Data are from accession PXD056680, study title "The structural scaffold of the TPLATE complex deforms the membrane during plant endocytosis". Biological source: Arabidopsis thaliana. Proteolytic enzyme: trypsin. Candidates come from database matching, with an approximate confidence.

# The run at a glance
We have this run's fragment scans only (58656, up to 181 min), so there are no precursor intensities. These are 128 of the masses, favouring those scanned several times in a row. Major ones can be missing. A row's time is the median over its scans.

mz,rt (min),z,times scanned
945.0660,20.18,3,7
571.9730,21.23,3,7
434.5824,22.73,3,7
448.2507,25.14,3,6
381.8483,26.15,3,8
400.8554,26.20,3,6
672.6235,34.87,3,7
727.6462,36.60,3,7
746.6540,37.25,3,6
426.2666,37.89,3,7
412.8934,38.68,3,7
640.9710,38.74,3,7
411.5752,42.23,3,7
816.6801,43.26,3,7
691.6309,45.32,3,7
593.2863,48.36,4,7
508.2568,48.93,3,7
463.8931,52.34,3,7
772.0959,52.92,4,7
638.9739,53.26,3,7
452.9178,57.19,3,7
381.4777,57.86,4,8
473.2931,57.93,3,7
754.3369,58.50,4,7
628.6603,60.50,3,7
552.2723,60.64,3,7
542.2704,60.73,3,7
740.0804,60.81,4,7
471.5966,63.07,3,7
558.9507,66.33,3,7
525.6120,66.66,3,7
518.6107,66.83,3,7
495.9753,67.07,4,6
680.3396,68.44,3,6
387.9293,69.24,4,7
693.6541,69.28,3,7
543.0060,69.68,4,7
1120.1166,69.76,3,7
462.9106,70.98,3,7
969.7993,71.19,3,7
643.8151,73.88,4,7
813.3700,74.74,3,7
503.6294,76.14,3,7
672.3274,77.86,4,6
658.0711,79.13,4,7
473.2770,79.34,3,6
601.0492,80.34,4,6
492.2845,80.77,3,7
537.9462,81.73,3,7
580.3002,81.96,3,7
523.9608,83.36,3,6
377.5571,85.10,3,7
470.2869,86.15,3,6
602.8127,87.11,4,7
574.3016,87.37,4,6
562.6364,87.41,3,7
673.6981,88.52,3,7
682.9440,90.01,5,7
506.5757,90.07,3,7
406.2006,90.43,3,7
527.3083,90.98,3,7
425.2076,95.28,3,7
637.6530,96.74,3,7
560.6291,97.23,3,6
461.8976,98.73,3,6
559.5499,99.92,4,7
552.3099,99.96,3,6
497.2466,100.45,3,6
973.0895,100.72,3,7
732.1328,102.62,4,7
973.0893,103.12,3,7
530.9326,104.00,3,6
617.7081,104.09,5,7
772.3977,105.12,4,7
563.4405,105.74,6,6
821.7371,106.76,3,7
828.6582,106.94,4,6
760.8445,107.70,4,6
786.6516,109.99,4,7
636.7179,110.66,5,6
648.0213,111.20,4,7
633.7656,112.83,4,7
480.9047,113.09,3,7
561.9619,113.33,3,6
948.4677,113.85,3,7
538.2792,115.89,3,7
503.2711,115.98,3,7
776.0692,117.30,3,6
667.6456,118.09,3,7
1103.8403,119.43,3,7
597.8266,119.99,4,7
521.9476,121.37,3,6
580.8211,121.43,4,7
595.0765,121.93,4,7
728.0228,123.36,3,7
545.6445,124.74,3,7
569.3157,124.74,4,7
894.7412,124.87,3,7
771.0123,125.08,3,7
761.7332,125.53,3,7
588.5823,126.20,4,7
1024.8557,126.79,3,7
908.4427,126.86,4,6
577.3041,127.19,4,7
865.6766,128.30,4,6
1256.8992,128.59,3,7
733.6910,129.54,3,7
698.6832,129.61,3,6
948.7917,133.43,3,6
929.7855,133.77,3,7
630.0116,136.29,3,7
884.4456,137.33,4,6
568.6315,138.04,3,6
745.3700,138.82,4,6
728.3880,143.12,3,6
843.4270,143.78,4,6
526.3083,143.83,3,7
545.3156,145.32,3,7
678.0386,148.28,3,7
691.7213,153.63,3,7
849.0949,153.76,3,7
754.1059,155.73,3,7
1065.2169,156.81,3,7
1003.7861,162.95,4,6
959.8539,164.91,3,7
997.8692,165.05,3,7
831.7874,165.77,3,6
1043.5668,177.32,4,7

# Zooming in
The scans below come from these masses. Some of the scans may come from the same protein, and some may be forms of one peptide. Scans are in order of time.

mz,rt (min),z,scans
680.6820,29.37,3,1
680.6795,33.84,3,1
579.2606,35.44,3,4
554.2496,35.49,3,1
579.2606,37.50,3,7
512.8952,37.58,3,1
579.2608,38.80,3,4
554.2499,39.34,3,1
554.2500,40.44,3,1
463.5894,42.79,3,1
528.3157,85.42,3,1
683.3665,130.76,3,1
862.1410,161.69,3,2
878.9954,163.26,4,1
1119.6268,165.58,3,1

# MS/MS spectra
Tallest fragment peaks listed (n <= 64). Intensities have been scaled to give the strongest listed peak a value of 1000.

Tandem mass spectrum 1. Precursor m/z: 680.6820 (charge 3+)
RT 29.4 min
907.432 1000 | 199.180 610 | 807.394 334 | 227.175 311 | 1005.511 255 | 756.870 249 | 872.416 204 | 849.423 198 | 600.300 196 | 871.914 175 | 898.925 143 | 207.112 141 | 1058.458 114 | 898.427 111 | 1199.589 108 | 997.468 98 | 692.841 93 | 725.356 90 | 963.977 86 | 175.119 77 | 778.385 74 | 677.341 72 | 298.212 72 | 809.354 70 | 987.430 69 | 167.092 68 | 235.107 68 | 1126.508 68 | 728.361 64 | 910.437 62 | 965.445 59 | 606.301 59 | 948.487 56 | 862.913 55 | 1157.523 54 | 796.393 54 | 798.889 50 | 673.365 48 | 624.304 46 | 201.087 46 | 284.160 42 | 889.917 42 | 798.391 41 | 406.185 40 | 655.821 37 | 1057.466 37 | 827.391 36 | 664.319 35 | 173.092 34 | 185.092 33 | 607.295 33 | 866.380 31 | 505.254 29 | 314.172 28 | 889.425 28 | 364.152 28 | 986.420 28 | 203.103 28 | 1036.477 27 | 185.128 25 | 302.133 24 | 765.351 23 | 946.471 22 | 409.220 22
Possible sequences:
1) IIAETGAGQH(+57.02)GVATATVC(+57.02)AR (90%)
Assignments:
175.119,y_1 +R
406.185,y_3 +C(+57.02)A
505.254,y_4 +V
606.301,y_5 +T
677.341,y_6 +A
778.385,y_7 +T
849.423,y_8 +A
948.487,y_9 +V
1005.511,y_10 +G
1199.589,y_11 +H(+57.02)
600.300,y_11^2
692.841,y_13^2 +GQ
728.361,y_14^2 +A
756.870,y_15^2 +G
807.394,y_16^2 +T
871.914,y_17^2 +E
907.432,y_18^2 +A
963.977,y_19^2 +I
227.175,b_2 +II
298.212,b_3 +A
655.821,y_12-NH3^2
798.391,y_16-H2O^2
798.889,y_16-NH3^2
862.913,y_17-H2O^2
898.427,y_18-H2O^2
898.925,y_18-NH3^2
889.425,b_18-NH3^2
199.180,a_2
173.092,AT internal
185.128,IA internal
201.087,AE internal
302.133,AET internal
314.172,IAE internal
872.416,y_17^2 13C

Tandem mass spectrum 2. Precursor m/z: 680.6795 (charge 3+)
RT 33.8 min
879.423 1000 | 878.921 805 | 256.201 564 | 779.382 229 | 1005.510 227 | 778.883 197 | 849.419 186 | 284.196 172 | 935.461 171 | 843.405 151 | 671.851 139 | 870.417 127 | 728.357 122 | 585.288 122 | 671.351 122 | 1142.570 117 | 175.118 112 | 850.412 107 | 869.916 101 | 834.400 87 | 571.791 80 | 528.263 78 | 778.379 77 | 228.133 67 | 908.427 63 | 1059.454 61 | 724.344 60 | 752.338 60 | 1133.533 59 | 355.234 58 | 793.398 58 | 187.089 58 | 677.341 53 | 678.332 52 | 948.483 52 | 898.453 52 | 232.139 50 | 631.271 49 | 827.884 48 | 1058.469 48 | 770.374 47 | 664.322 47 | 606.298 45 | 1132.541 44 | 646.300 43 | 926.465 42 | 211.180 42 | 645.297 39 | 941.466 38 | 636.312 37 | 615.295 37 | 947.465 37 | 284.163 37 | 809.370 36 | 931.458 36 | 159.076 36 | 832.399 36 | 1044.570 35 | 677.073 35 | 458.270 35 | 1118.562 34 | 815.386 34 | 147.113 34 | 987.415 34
Same precursor as scan 1, but 4 min later. A modification may sit on another residue here, which would move the fragments between the two sites. Recurring here: scan 1's y_1, y_5, y_6, y_7, y_8, y_9 and y_10.
Possible sequences:
1) (+57.02)-IIAETGAGQHGVATATVC(+57.02)AR (85%)
Assignments:
175.118,y_1 +R
606.298,y_5
677.341,y_6 +A
778.379,y_7 +T
849.419,y_8 +A
948.483,y_9 +V
1005.510,y_10 +G
1142.570,y_11 +H
571.791,y_11^2
664.322,y_13^2 +GQ
728.357,y_15^2 +GA
778.883,y_16^2 +T
843.405,y_17^2 +E
878.921,y_18^2 +A
935.461,y_19^2 +I
284.196,b_2 +(+57.02)-II
355.234,b_3 +A
898.453,b_9
832.399,y_8-NH3
931.458,y_9-NH3
770.374,y_16-NH3^2
834.400,y_17-H2O^2
869.916,y_18-H2O^2
870.417,y_18-NH3^2
926.465,y_19-H2O^2
256.201,a_2
159.076,TG internal
228.133,GVA internal
779.382,y_16^2 13C
879.423,y_18^2 13C

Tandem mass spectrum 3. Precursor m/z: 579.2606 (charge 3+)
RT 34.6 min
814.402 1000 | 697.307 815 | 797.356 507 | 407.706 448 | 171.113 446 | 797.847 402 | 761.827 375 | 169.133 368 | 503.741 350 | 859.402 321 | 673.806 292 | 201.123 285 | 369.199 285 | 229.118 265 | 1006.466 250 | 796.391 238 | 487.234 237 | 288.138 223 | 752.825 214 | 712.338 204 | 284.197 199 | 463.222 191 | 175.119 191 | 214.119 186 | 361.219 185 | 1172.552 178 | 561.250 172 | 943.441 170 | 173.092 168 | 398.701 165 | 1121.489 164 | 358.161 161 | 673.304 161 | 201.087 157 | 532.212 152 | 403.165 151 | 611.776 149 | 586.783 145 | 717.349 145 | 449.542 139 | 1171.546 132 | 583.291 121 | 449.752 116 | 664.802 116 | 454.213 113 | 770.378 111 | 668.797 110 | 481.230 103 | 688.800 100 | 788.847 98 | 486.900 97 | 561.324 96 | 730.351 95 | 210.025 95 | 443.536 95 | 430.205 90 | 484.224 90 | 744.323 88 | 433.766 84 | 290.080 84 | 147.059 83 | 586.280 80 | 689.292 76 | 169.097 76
Possible sequences:
1) AAAEGNTDFFEVDH(+57.02)R (90%)
Assignments:
175.119,y_1 +R
369.199,y_2 +H(+57.02)
484.224,y_3 +D
583.291,y_4 +V
712.338,y_5 +E
859.402,y_6 +F
430.205,y_6^2
1006.466,y_7 +F
503.741,y_7^2
1121.489,y_8 +D
561.250,y_8^2
611.776,y_9^2 +T
668.797,y_10^2 +N
697.307,y_11^2 +G
761.827,y_12^2 +E
797.356,y_13^2 +A
214.119,b_3 +AAA
688.800,y_11-NH3^2
752.825,y_12-H2O^2
788.847,y_13-NH3^2

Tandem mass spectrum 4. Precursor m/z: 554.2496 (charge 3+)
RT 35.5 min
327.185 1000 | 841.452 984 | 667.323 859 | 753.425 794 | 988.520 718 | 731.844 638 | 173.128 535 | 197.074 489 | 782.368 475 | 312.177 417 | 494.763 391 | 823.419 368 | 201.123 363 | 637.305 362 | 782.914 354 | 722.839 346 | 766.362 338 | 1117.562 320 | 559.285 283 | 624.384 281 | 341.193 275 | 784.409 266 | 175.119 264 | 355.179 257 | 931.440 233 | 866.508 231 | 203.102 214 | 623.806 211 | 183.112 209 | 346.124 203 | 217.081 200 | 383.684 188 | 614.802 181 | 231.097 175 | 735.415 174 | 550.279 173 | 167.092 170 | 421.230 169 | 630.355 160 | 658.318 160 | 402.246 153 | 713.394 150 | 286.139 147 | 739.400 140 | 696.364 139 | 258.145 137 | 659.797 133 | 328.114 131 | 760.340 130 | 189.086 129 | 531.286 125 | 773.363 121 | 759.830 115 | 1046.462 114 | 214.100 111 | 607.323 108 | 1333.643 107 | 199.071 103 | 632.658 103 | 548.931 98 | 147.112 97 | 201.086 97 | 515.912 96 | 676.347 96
Possible sequences:
1) AAAEGNTDFFEVD(-18.01)HR (25%)
2) AAAEGNTDFFE(-18.01)VDHR (15%)
Positional isomers that this scan does not fully resolve.
Assignments (best match):
175.119,y_1 +R
312.177,y_2 +H
637.305,y_5 +EVD(-18.01)
931.440,y_7 +FF
1046.462,y_8 +D
659.797,y_11^2 +GNT
759.830,y_13^2 +AE
766.362,y_6-H2O
383.684,y_6-H2O^2

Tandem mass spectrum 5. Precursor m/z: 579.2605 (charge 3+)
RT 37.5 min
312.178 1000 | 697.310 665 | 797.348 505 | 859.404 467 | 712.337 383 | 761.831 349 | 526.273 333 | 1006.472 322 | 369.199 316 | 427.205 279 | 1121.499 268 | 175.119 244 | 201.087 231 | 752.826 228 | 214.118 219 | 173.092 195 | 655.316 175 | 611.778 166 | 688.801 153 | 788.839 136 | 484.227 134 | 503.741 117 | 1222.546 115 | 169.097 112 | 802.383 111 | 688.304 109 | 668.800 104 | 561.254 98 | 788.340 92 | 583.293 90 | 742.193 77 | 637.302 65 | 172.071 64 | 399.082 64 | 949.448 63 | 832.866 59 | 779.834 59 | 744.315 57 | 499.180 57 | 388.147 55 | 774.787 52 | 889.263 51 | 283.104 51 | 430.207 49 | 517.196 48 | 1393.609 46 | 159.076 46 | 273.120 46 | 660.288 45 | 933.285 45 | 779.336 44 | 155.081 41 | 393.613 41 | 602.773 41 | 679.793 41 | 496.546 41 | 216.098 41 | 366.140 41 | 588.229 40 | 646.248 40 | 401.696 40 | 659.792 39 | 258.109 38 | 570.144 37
Possible sequences:
1) AAAEGNTDFFE(+57.02)VDHR (35%)
2) AAAEGNTDFFEVDH(+57.02)R (20%)
3) AAAEGNTDFFEVD(+57.02)HR (5%)
Positional isomers that this scan does not fully resolve.
Assignments (best match):
175.119,y_1 +R
312.178,y_2 +H
427.205,y_3 +D
526.273,y_4 +V
712.337,y_5 +E(+57.02)
859.404,y_6 +F
430.207,y_6^2
1006.472,y_7 +F
503.741,y_7^2
1121.499,y_8 +D
561.254,y_8^2
1222.546,y_9 +T
611.778,y_9^2
668.800,y_10^2 +N
1393.609,y_11 +G
697.310,y_11^2
761.831,y_12^2 +E
797.348,y_13^2 +A
832.866,y_14^2 +A
214.118,b_3 +AAA
602.773,y_9-H2O^2
659.792,y_10-H2O^2
660.288,y_10-NH3^2
688.304,y_11-H2O^2
688.801,y_11-NH3^2
752.826,y_12-H2O^2
788.340,y_13-H2O^2
788.839,y_13-NH3^2
172.071,GN internal
173.092,AE-CO internal
201.087,AE internal
216.098,NT internal
258.109,AEG internal
273.120,GNT internal
388.147,GNTD internal

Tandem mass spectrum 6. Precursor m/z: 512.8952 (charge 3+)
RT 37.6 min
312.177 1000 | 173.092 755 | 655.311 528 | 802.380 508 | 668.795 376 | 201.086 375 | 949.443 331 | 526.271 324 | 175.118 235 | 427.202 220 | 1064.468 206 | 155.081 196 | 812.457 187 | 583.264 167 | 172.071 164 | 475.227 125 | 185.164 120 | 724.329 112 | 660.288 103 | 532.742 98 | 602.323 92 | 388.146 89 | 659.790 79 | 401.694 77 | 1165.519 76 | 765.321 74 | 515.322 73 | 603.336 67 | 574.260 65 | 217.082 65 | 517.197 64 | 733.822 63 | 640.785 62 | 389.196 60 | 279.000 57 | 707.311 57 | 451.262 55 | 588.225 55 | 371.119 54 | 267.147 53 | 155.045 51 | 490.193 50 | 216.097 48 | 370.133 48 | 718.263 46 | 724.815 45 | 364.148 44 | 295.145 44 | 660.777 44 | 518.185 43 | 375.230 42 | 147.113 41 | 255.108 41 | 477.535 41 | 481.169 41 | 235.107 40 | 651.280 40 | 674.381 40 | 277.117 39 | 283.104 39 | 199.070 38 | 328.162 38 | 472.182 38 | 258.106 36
Possible sequences:
1) AEGNTDFFEVDHR (99%)
Assignments:
175.118,y_1 +R
312.177,y_2 +H
427.202,y_3 +D
526.271,y_4 +V
655.311,y_5 +E
328.162,y_5^2
802.380,y_6 +F
401.694,y_6^2
949.443,y_7 +F
475.227,y_7^2
1064.468,y_8 +D
532.742,y_8^2
1165.519,y_9 +T
583.264,y_9^2
668.795,y_11^2 +GN
201.086,b_2 +AE
258.106,b_3 +G
588.225,b_6 +NTD
574.260,y_9-H2O^2
659.790,y_11-H2O^2
660.288,y_11-NH3^2
718.263,b_7-NH3
173.092,a_2
172.071,GN internal
199.070,TD-H2O internal
216.097,NT internal
217.082,TD internal
267.147,FF-CO internal
277.117,FE internal
295.145,FF internal
364.148,TDF internal
388.146,GNTD internal

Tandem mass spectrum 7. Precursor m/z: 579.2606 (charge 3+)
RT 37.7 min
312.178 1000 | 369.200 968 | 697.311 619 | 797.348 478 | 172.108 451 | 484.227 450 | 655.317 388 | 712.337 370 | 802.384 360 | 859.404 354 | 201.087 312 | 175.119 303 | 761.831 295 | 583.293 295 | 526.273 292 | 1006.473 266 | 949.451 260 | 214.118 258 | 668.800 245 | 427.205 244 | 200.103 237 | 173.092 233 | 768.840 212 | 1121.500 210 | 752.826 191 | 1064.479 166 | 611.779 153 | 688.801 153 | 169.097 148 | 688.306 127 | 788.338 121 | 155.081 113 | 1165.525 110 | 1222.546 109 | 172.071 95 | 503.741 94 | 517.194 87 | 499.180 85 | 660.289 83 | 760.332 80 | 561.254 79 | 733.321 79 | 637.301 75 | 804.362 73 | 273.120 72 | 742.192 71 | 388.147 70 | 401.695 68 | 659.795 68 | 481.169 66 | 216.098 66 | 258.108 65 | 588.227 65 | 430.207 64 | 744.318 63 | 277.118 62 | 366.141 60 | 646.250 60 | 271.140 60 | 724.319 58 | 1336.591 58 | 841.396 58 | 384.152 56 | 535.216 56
Same precursor as scan 3, but 3 min later. Shared peaks include that scan's y_7^2, y_8, y_8^2, y_9^2, y_10^2, y_11^2, y_12^2 and y_13^2.
Possible sequences:
1) AAAEGNTDFFEVDH(+57.02)R (55%)
2) AAAEGNTDFFE(+57.02)VDHR (15%)
3) AAAEGNTDFFEVD(+57.02)HR (5%)
Positional isomers that this scan does not fully resolve.
Assignments (best match):
175.119,y_1 +R
369.200,y_2 +H(+57.02)
484.227,y_3 +D
583.293,y_4 +V
712.337,y_5 +E
859.404,y_6 +F
430.207,y_6^2
1006.473,y_7 +F
503.741,y_7^2
1121.500,y_8 +D
561.254,y_8^2
1222.546,y_9 +T
611.779,y_9^2
1336.591,y_10 +N
668.800,y_10^2
697.311,y_11^2 +G
761.831,y_12^2 +E
797.348,y_13^2 +A
214.118,b_3 +AAA
841.396,y_6-H2O
659.795,y_10-H2O^2
660.289,y_10-NH3^2
688.306,y_11-H2O^2
688.801,y_11-NH3^2
752.826,y_12-H2O^2
788.338,y_13-H2O^2
172.071,GN internal
173.092,AE-CO internal
201.087,AE internal
216.098,NT internal
258.108,AEG internal
273.120,GNT internal
277.118,FE internal
388.147,GNTD internal

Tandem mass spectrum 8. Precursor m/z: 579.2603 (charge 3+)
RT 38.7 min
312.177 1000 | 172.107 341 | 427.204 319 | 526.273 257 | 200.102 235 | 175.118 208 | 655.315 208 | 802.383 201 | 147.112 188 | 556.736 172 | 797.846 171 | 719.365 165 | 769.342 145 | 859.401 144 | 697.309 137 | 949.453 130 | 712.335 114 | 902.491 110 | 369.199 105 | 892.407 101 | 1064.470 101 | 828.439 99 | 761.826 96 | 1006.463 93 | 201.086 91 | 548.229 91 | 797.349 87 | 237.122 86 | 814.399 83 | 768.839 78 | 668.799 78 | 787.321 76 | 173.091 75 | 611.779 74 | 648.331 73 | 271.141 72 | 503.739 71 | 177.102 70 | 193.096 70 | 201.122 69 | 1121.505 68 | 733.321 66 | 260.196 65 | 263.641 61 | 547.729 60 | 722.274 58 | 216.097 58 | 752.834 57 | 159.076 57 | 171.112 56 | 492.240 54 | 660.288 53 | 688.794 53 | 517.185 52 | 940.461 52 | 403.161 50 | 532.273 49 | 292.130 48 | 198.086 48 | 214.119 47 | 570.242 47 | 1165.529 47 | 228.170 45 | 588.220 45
Against scan 6, this peptide measures about 199.10 Da heavier. Shared peaks include scan 6's y_3, y_4, y_5, y_6, y_7, y_8, y_9 and y_11^2. Moved by the same mass: that scan's b_6 to 787.321 (b_8 here).
Possible sequences:
1) (+57.02)-AAAEGNTDFFEVDHR (60%)
2) AAAEGNTD(+57.02)FFEVDHR (5%)
Positional isomers that this scan does not fully resolve.
Assignments (best match):
175.118,y_1 +R
312.177,y_2 +H
427.204,y_3 +D
526.273,y_4 +V
263.641,y_4^2
655.315,y_5 +E
802.383,y_6 +F
949.453,y_7 +F
1064.470,y_8 +D
1165.529,y_9 +T
668.799,y_11^2 +GN
733.321,y_12^2 +E
768.839,y_13^2 +A
200.102,b_2 +(+57.02)-AA
271.141,b_3 +A
787.321,b_8
660.288,y_11-NH3^2
172.107,a_2
173.091,AE-CO internal
198.086,NT-H2O internal
201.086,AE internal
216.097,NT internal
769.342,y_13^2 13C

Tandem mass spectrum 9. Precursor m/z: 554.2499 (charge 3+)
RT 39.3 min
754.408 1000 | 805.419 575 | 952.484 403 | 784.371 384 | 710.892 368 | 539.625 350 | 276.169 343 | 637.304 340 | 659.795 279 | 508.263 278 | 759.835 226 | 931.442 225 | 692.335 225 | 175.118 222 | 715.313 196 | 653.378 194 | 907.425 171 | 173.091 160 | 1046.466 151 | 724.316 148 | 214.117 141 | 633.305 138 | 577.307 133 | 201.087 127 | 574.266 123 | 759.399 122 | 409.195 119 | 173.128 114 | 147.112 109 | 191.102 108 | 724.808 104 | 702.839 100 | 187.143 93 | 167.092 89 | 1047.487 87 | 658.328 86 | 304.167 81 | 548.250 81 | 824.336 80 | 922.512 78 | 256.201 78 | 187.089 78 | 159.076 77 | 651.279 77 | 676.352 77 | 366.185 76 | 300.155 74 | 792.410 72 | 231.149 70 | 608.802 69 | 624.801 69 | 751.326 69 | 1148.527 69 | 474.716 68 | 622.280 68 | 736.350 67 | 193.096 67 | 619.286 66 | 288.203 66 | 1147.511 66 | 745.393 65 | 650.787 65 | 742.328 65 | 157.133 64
Compared with scan 3, the neutral mass is about 75.03 Da lighter. Shared peaks include that scan's b_3 and y_1. Shifted by that mass: that scan's y_3 to 409.195, y_4 to 508.263, y_5 to 637.304, y_6 to 784.371, y_7 to 931.442.
Possible sequences:
1) AAAEGNTDFFEVD(-18.01)HR (85%)
Assignments:
175.118,y_1 +R
409.195,y_3 +D(-18.01)H
508.263,y_4 +V
637.304,y_5 +E
784.371,y_6 +F
931.442,y_7 +F
1046.466,y_8 +D
1147.511,y_9 +T
574.266,y_9^2
659.795,y_11^2 +GN
724.316,y_12^2 +E
759.835,y_13^2 +A
214.117,b_3 +AAA
619.286,y_5-H2O
622.280,y_10-H2O^2
650.787,y_11-H2O^2
651.279,y_11-NH3^2
715.313,y_12-H2O^2
751.326,y_13-NH3^2
548.250,parent-H2O^3

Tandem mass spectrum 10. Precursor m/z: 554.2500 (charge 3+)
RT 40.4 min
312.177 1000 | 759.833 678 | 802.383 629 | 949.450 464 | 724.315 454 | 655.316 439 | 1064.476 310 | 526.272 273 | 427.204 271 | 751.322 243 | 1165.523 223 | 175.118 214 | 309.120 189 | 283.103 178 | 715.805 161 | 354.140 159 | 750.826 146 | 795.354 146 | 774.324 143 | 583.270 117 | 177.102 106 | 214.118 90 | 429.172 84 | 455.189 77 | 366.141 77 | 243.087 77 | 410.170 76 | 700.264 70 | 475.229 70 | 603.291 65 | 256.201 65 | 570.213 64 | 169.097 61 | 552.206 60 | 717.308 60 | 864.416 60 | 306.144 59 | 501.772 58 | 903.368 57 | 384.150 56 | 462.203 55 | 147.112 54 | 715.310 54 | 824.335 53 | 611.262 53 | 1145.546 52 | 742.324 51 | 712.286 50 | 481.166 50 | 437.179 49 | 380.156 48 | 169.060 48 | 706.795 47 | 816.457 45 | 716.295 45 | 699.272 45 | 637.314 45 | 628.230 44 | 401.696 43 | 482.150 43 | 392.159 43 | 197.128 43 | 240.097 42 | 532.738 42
Same precursor as scan 9. A modification may sit on another residue here, which would move the fragments between the two sites. The peaks in common include that scan's b_3, y_1, y_12^2 and y_13^2.
Possible sequences:
1) AAAE(-18.01)GNTDFFEVDHR (85%)
Assignments:
175.118,y_1 +R
312.177,y_2 +H
427.204,y_3 +D
526.272,y_4 +V
655.316,y_5 +E
802.383,y_6 +F
401.696,y_6^2
949.450,y_7 +F
475.229,y_7^2
1064.476,y_8 +D
532.738,y_8^2
1165.523,y_9 +T
583.270,y_9^2
724.315,y_12^2 +E(-18.01)GN
759.833,y_13^2 +A
795.354,y_14^2 +A
214.118,b_3 +AAA
712.286,b_8
715.310,y_12-H2O^2
715.805,y_12-NH3^2
750.826,y_13-H2O^2
751.322,y_13-NH3^2
169.060,E(-18.01)G internal
240.097,AE(-18.01)G internal
283.103,E(-18.01)GN internal
354.140,AE(-18.01)GN internal
384.150,E(-18.01)GNT internal
410.170,DFF internal

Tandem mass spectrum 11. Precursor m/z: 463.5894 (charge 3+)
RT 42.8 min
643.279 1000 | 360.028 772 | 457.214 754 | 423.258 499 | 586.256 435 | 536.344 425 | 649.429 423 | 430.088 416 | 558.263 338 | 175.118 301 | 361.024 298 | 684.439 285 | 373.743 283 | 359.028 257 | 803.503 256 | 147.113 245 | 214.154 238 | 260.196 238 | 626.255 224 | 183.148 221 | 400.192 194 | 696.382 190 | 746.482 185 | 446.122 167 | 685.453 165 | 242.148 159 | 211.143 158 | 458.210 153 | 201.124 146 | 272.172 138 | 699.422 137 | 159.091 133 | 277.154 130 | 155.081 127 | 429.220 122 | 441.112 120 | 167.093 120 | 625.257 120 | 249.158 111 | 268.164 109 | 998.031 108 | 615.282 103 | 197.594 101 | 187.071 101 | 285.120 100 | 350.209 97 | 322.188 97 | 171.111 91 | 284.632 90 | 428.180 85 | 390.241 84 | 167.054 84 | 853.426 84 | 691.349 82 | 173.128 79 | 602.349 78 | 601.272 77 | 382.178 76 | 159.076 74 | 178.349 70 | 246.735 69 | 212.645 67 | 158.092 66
Possible sequences:
1) RENGEGPLIYLK (99%)
Assignments:
147.113,y_1 +K
260.196,y_2 +L
423.258,y_3 +Y
536.344,y_4 +I
649.429,y_5 +L
746.482,y_6 +P
373.743,y_6^2
803.503,y_7 +G
400.192,b_3 +REN
457.214,b_4 +G
586.256,b_5 +E
643.279,b_6 +G
853.426,b_8 +PL
382.178,b_3-H2O
285.120,b_5-NH3^2
626.255,b_6-NH3
429.220,a_4
558.263,a_5
615.282,a_6
155.081,GP internal
159.076,GE-CO internal
183.148,PL-CO internal
187.071,GE internal
211.143,PL internal
249.158,IY-CO internal
268.164,GPL internal
277.154,IY internal
390.241,LIY internal

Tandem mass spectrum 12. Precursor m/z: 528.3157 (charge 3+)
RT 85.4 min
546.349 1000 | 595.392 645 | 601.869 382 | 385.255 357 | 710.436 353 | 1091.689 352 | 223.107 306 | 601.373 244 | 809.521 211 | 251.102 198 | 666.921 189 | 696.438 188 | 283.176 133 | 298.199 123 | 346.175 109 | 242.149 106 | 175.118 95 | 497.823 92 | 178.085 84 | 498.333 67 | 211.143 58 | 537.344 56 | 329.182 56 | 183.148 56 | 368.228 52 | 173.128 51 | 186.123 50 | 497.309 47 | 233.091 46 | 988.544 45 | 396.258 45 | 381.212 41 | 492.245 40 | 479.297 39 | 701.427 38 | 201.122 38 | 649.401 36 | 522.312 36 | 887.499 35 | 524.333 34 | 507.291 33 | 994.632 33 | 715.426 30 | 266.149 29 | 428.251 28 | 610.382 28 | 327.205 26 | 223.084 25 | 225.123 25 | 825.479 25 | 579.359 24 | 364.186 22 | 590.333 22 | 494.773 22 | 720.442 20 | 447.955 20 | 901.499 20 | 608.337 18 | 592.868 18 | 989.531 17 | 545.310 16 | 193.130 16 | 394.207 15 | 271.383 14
Possible sequences:
1) YSLQPK(+57.02)LTPLPLR (90%)
Assignments:
175.118,y_1 +R
385.255,y_3 +PL
193.130,y_3^2
595.392,y_5 +PL
298.199,y_5^2
696.438,y_6 +T
809.521,y_7 +L
994.632,y_8 +K(+57.02)
497.823,y_8^2
1091.689,y_9 +P
546.349,y_9^2
610.382,y_10^2 +Q
666.921,y_11^2 +L
710.436,y_12^2 +S
251.102,b_2 +YS
364.186,b_3 +L
492.245,b_4 +Q
887.499,b_7 +PK(+57.02)L
988.544,b_8 +T
494.773,b_8^2
368.228,y_3-NH3
396.258,y_7-H2O^2
537.344,y_9-H2O^2
601.373,y_10-H2O^2
601.869,y_10-NH3^2
701.427,y_12-H2O^2
233.091,b_2-H2O
346.175,b_3-H2O
223.107,a_2
522.312,parent-H2O^3
173.128,SL-CO internal
183.148,PL-CO internal
201.122,SL internal
211.143,PL internal
242.149,LQ internal
283.176,PK(+57.02) internal
329.182,SLQ internal
497.309,PK(+57.02)LT internal

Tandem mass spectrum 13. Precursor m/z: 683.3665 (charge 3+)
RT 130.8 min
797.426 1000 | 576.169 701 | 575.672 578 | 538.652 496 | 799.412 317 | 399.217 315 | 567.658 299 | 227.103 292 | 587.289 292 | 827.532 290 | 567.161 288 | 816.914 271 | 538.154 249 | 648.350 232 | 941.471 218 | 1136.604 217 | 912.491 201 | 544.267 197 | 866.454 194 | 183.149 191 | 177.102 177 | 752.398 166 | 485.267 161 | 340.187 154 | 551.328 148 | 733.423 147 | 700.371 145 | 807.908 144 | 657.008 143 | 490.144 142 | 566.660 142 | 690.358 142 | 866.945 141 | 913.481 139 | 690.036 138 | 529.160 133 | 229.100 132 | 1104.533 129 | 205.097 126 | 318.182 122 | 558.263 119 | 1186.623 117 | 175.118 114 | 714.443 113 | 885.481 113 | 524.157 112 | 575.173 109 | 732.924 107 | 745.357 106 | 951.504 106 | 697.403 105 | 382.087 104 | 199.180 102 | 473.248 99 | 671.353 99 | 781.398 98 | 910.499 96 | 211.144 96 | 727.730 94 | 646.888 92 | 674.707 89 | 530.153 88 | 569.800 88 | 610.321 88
Possible sequences:
1) ELK(+114.03)WQIPEIPLNGSPGR (80%)
Assignments:
175.118,y_1 +R
473.248,y_5
587.289,y_6 +N
700.371,y_7 +L
797.426,y_8 +P
399.217,y_8^2
910.499,y_9 +I
1136.604,y_11 +PE
485.267,b_3 +ELK(+114.03)
671.353,b_4 +W
799.412,b_5 +Q
912.491,b_6 +I
569.800,b_8^2 +PE
951.504,y_16-NH3^2
781.398,b_5-H2O
340.187,IPE internal

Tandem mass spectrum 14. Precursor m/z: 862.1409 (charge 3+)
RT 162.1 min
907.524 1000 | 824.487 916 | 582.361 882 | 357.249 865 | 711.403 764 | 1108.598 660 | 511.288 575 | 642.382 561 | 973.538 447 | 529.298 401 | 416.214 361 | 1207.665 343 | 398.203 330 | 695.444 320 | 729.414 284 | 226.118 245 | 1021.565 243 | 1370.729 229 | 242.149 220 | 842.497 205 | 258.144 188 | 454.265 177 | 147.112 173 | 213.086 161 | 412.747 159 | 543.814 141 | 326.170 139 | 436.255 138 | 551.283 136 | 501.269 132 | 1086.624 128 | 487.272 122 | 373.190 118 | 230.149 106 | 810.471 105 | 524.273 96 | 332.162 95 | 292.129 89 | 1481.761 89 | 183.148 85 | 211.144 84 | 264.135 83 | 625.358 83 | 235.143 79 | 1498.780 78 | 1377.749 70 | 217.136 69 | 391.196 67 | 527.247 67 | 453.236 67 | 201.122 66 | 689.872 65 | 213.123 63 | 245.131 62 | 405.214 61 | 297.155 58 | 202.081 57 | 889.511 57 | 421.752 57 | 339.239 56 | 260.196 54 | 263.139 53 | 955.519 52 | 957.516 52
Possible sequences:
1) (+57.02)-ISGTLLSLMIQYVSNPDLPQPLK (65%)
Assignments:
147.112,y_1 +K
260.196,y_2 +L
357.249,y_3 +P
582.361,y_5 +PQ
695.444,y_6 +L
810.471,y_7 +D
907.524,y_8 +P
454.265,y_8^2
1021.565,y_9 +N
511.288,y_9^2
1108.598,y_10 +S
1207.665,y_11 +V
1370.729,y_12 +Y
1498.780,y_13 +Q
258.144,b_2 +(+57.02)-IS
416.214,b_4 +GT
529.298,b_5 +L
642.382,b_6 +L
729.414,b_7 +S
842.497,b_8 +L
973.538,b_9 +M
1086.624,b_10 +I
1377.749,b_12 +QY
339.239,y_3-H2O
889.511,y_8-H2O
1481.761,y_13-NH3
297.155,b_3-H2O
398.203,b_4-H2O
711.403,b_7-H2O
824.487,b_8-H2O
955.519,b_9-H2O
230.149,a_2
183.148,LP-CO internal
201.122,LS internal
202.081,SN internal
211.144,LP internal
213.086,PD internal
217.136,LM-CO internal
226.118,PQ internal
235.143,YV-CO internal
242.149,IQ internal
245.131,LM internal
263.139,YV internal
264.135,QY-CO internal
292.129,QY internal
326.170,PDL internal
332.162,SLM internal
373.190,MIQ internal
391.196,QYV internal
405.214,IQY internal
436.255,LPQP internal
551.283,PDLPQ internal

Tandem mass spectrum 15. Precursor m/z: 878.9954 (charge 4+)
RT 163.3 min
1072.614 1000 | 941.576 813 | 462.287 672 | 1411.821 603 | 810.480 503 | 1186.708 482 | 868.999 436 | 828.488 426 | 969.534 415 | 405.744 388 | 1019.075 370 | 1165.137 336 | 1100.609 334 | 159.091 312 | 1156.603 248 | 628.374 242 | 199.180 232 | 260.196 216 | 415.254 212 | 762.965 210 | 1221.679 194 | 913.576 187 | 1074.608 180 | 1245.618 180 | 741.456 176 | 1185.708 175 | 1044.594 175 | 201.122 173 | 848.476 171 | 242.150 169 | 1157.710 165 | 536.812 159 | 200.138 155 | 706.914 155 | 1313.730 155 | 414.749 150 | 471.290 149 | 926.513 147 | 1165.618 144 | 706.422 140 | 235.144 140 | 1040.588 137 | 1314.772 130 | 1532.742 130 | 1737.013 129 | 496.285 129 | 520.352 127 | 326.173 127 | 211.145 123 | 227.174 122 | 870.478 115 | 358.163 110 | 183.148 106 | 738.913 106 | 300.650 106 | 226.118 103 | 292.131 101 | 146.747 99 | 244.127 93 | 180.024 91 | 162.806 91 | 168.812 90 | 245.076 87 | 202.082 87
Possible sequences:
1) RISGTLLSLMIQYVSNPDLPQPLKNVDFILK (99%)
Assignments:
260.196,y_2 +LK
520.352,y_4 +FI
848.476,y_7 +NVD
1186.708,y_10 +PLK
1314.772,y_11 +Q
1411.821,y_12 +P
706.422,y_12^2
762.965,y_13^2 +L
1737.013,y_15 +PD
868.999,y_15^2
969.534,y_17^2 +SN
1019.075,y_18^2 +V
1100.609,y_19^2 +Y
628.374,b_6
741.456,b_7 +L
828.488,b_8 +S
414.749,b_8^2
941.576,b_9 +L
471.290,b_9^2
1072.614,b_10 +M
536.812,b_10^2
1185.708,b_11 +I
738.913,b_13^2 +QY
810.480,b_8-H2O
405.744,b_8-H2O^2
462.287,b_9-H2O^2
913.576,a_9
1157.710,a_11
183.148,LP-CO internal
199.180,LL-CO internal
201.122,IS internal
202.082,SN internal
211.145,LP internal
226.118,PQ internal
227.174,LL internal
242.150,IQ internal
415.254,TLLS internal

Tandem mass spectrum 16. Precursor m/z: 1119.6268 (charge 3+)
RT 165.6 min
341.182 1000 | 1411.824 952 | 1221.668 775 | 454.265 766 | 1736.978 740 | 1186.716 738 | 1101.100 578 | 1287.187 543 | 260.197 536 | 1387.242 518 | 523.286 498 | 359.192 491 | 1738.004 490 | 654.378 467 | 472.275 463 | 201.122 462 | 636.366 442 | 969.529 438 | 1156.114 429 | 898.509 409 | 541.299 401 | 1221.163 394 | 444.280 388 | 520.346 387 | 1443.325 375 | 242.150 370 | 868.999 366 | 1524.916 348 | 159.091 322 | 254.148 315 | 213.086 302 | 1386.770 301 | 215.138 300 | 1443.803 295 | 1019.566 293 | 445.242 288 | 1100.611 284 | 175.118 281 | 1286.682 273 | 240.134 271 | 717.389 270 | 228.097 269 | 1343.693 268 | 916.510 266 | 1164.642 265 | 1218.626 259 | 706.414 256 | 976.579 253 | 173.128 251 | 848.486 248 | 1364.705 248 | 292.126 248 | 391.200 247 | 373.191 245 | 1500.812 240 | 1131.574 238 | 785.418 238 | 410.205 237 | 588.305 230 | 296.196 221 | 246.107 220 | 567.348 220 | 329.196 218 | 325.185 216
Relative to scan 15, the neutral mass is about 156.09 Da lighter. Shared peaks include that scan's y_7, y_10, y_12, y_12^2, y_15, y_15^2, y_17^2 and y_19^2. Shifted by that mass: scan 15's b_6 to 472.275 (b_5 here), b_10 to 916.510 (b_9 here).
Possible sequences:
1) ISGTLLSLMIQYVSNPDLPQPLKNVDFILK (99%)
Assignments:
260.197,y_2 +LK
520.346,y_4 +FI
848.486,y_7 +NVD
976.579,y_8 +K
1186.716,y_10 +PL
1411.824,y_12 +PQ
706.414,y_12^2
1524.916,y_13 +L
1736.978,y_15 +PD
868.999,y_15^2
969.529,y_17^2 +SN
1100.611,y_19^2 +YV
1164.642,y_20^2 +Q
1221.163,y_21^2 +I
1286.682,y_22^2 +M
1386.770,y_24^2 +SL
201.122,b_2 +IS
359.192,b_4 +GT
472.275,b_5 +L
916.510,b_9
1156.114,y_20-NH3^2
240.134,b_3-H2O
341.182,b_4-H2O
454.265,b_5-H2O
567.348,b_6-H2O
654.378,b_7-H2O
898.509,b_9-H2O
173.128,a_2
444.280,a_5
213.086,PD internal
215.138,TL internal
228.097,SGT-H2O internal
242.150,IQ internal
246.107,SGT internal
292.126,QY internal
373.191,MIQ internal
391.200,QYV internal
1221.668,y_21^2 13C
1287.187,y_22^2 13C

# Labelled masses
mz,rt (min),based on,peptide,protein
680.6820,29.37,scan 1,IIAETGAGQH(+57.02)GVATATVC(+57.02)AR,TSB1 (or a close relative)
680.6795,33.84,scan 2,(+57.02)-IIAETGAGQHGVATATVC(+57.02)AR,TSB1 (or a close relative)
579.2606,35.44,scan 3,AAAEGNTDFFEVDH(+57.02)R,hypothetical protein (A0A178UDG0)
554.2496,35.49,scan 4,AAAEGNTDFFEVD(-18.01)HR (only a guess),"hypothetical protein (A0A178UDG0), if the peptide is right"
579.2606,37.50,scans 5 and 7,AAAEGNTDFFEVDH(+57.02)R (uncertain),"hypothetical protein (A0A178UDG0), if the peptide is right"
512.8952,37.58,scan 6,AEGNTDFFEVDHR,hypothetical protein (A0A178UDG0)
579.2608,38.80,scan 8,(+57.02)-AAAEGNTDFFEVDHR (uncertain),"hypothetical protein (A0A178UDG0), if the peptide is right"
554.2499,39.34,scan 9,AAAEGNTDFFEVD(-18.01)HR,hypothetical protein (A0A178UDG0)
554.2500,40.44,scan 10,AAAE(-18.01)GNTDFFEVDHR,hypothetical protein (A0A178UDG0)
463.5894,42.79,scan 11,RENGEGPLIYLK,TSB1 (or a close relative)
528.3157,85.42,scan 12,YSLQPK(+57.02)LTPLPLR,hypothetical protein (A0A178UDG0)
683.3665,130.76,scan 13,ELK(+114.03)WQIPEIPLNGSPGR (uncertain),"hypothetical protein (A0A178UDG0), if the peptide is right"
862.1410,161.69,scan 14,(+57.02)-ISGTLLSLMIQYVSNPDLPQPLK (uncertain),"hypothetical protein (A0A178UDG0), if the peptide is right"
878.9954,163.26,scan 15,RISGTLLSLMIQYVSNPDLPQPLKNVDFILK,hypothetical protein (A0A178UDG0)
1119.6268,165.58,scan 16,ISGTLLSLMIQYVSNPDLPQPLKNVDFILK,hypothetical protein (A0A178UDG0)

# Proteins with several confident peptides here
- Scans 1, 2 and 11: 2 peptides of Tryptophan synthase beta chain 1, chloroplastic (TSB1, P14671). These scans cover residues 143-154 and 184-203 of its 470 residues. Each could also come from a close relative.
- Scans 3, 6, 9, 10, 12, 15 and 16: 5 peptides of hypothetical protein (AXX17_At5g56720, A0A178UDG0). These scans cover residues 498-510, 516-546 and 623-637 of its 646 residues. Scans 4, 5, 7, 8, 13 and 14 may belong here too.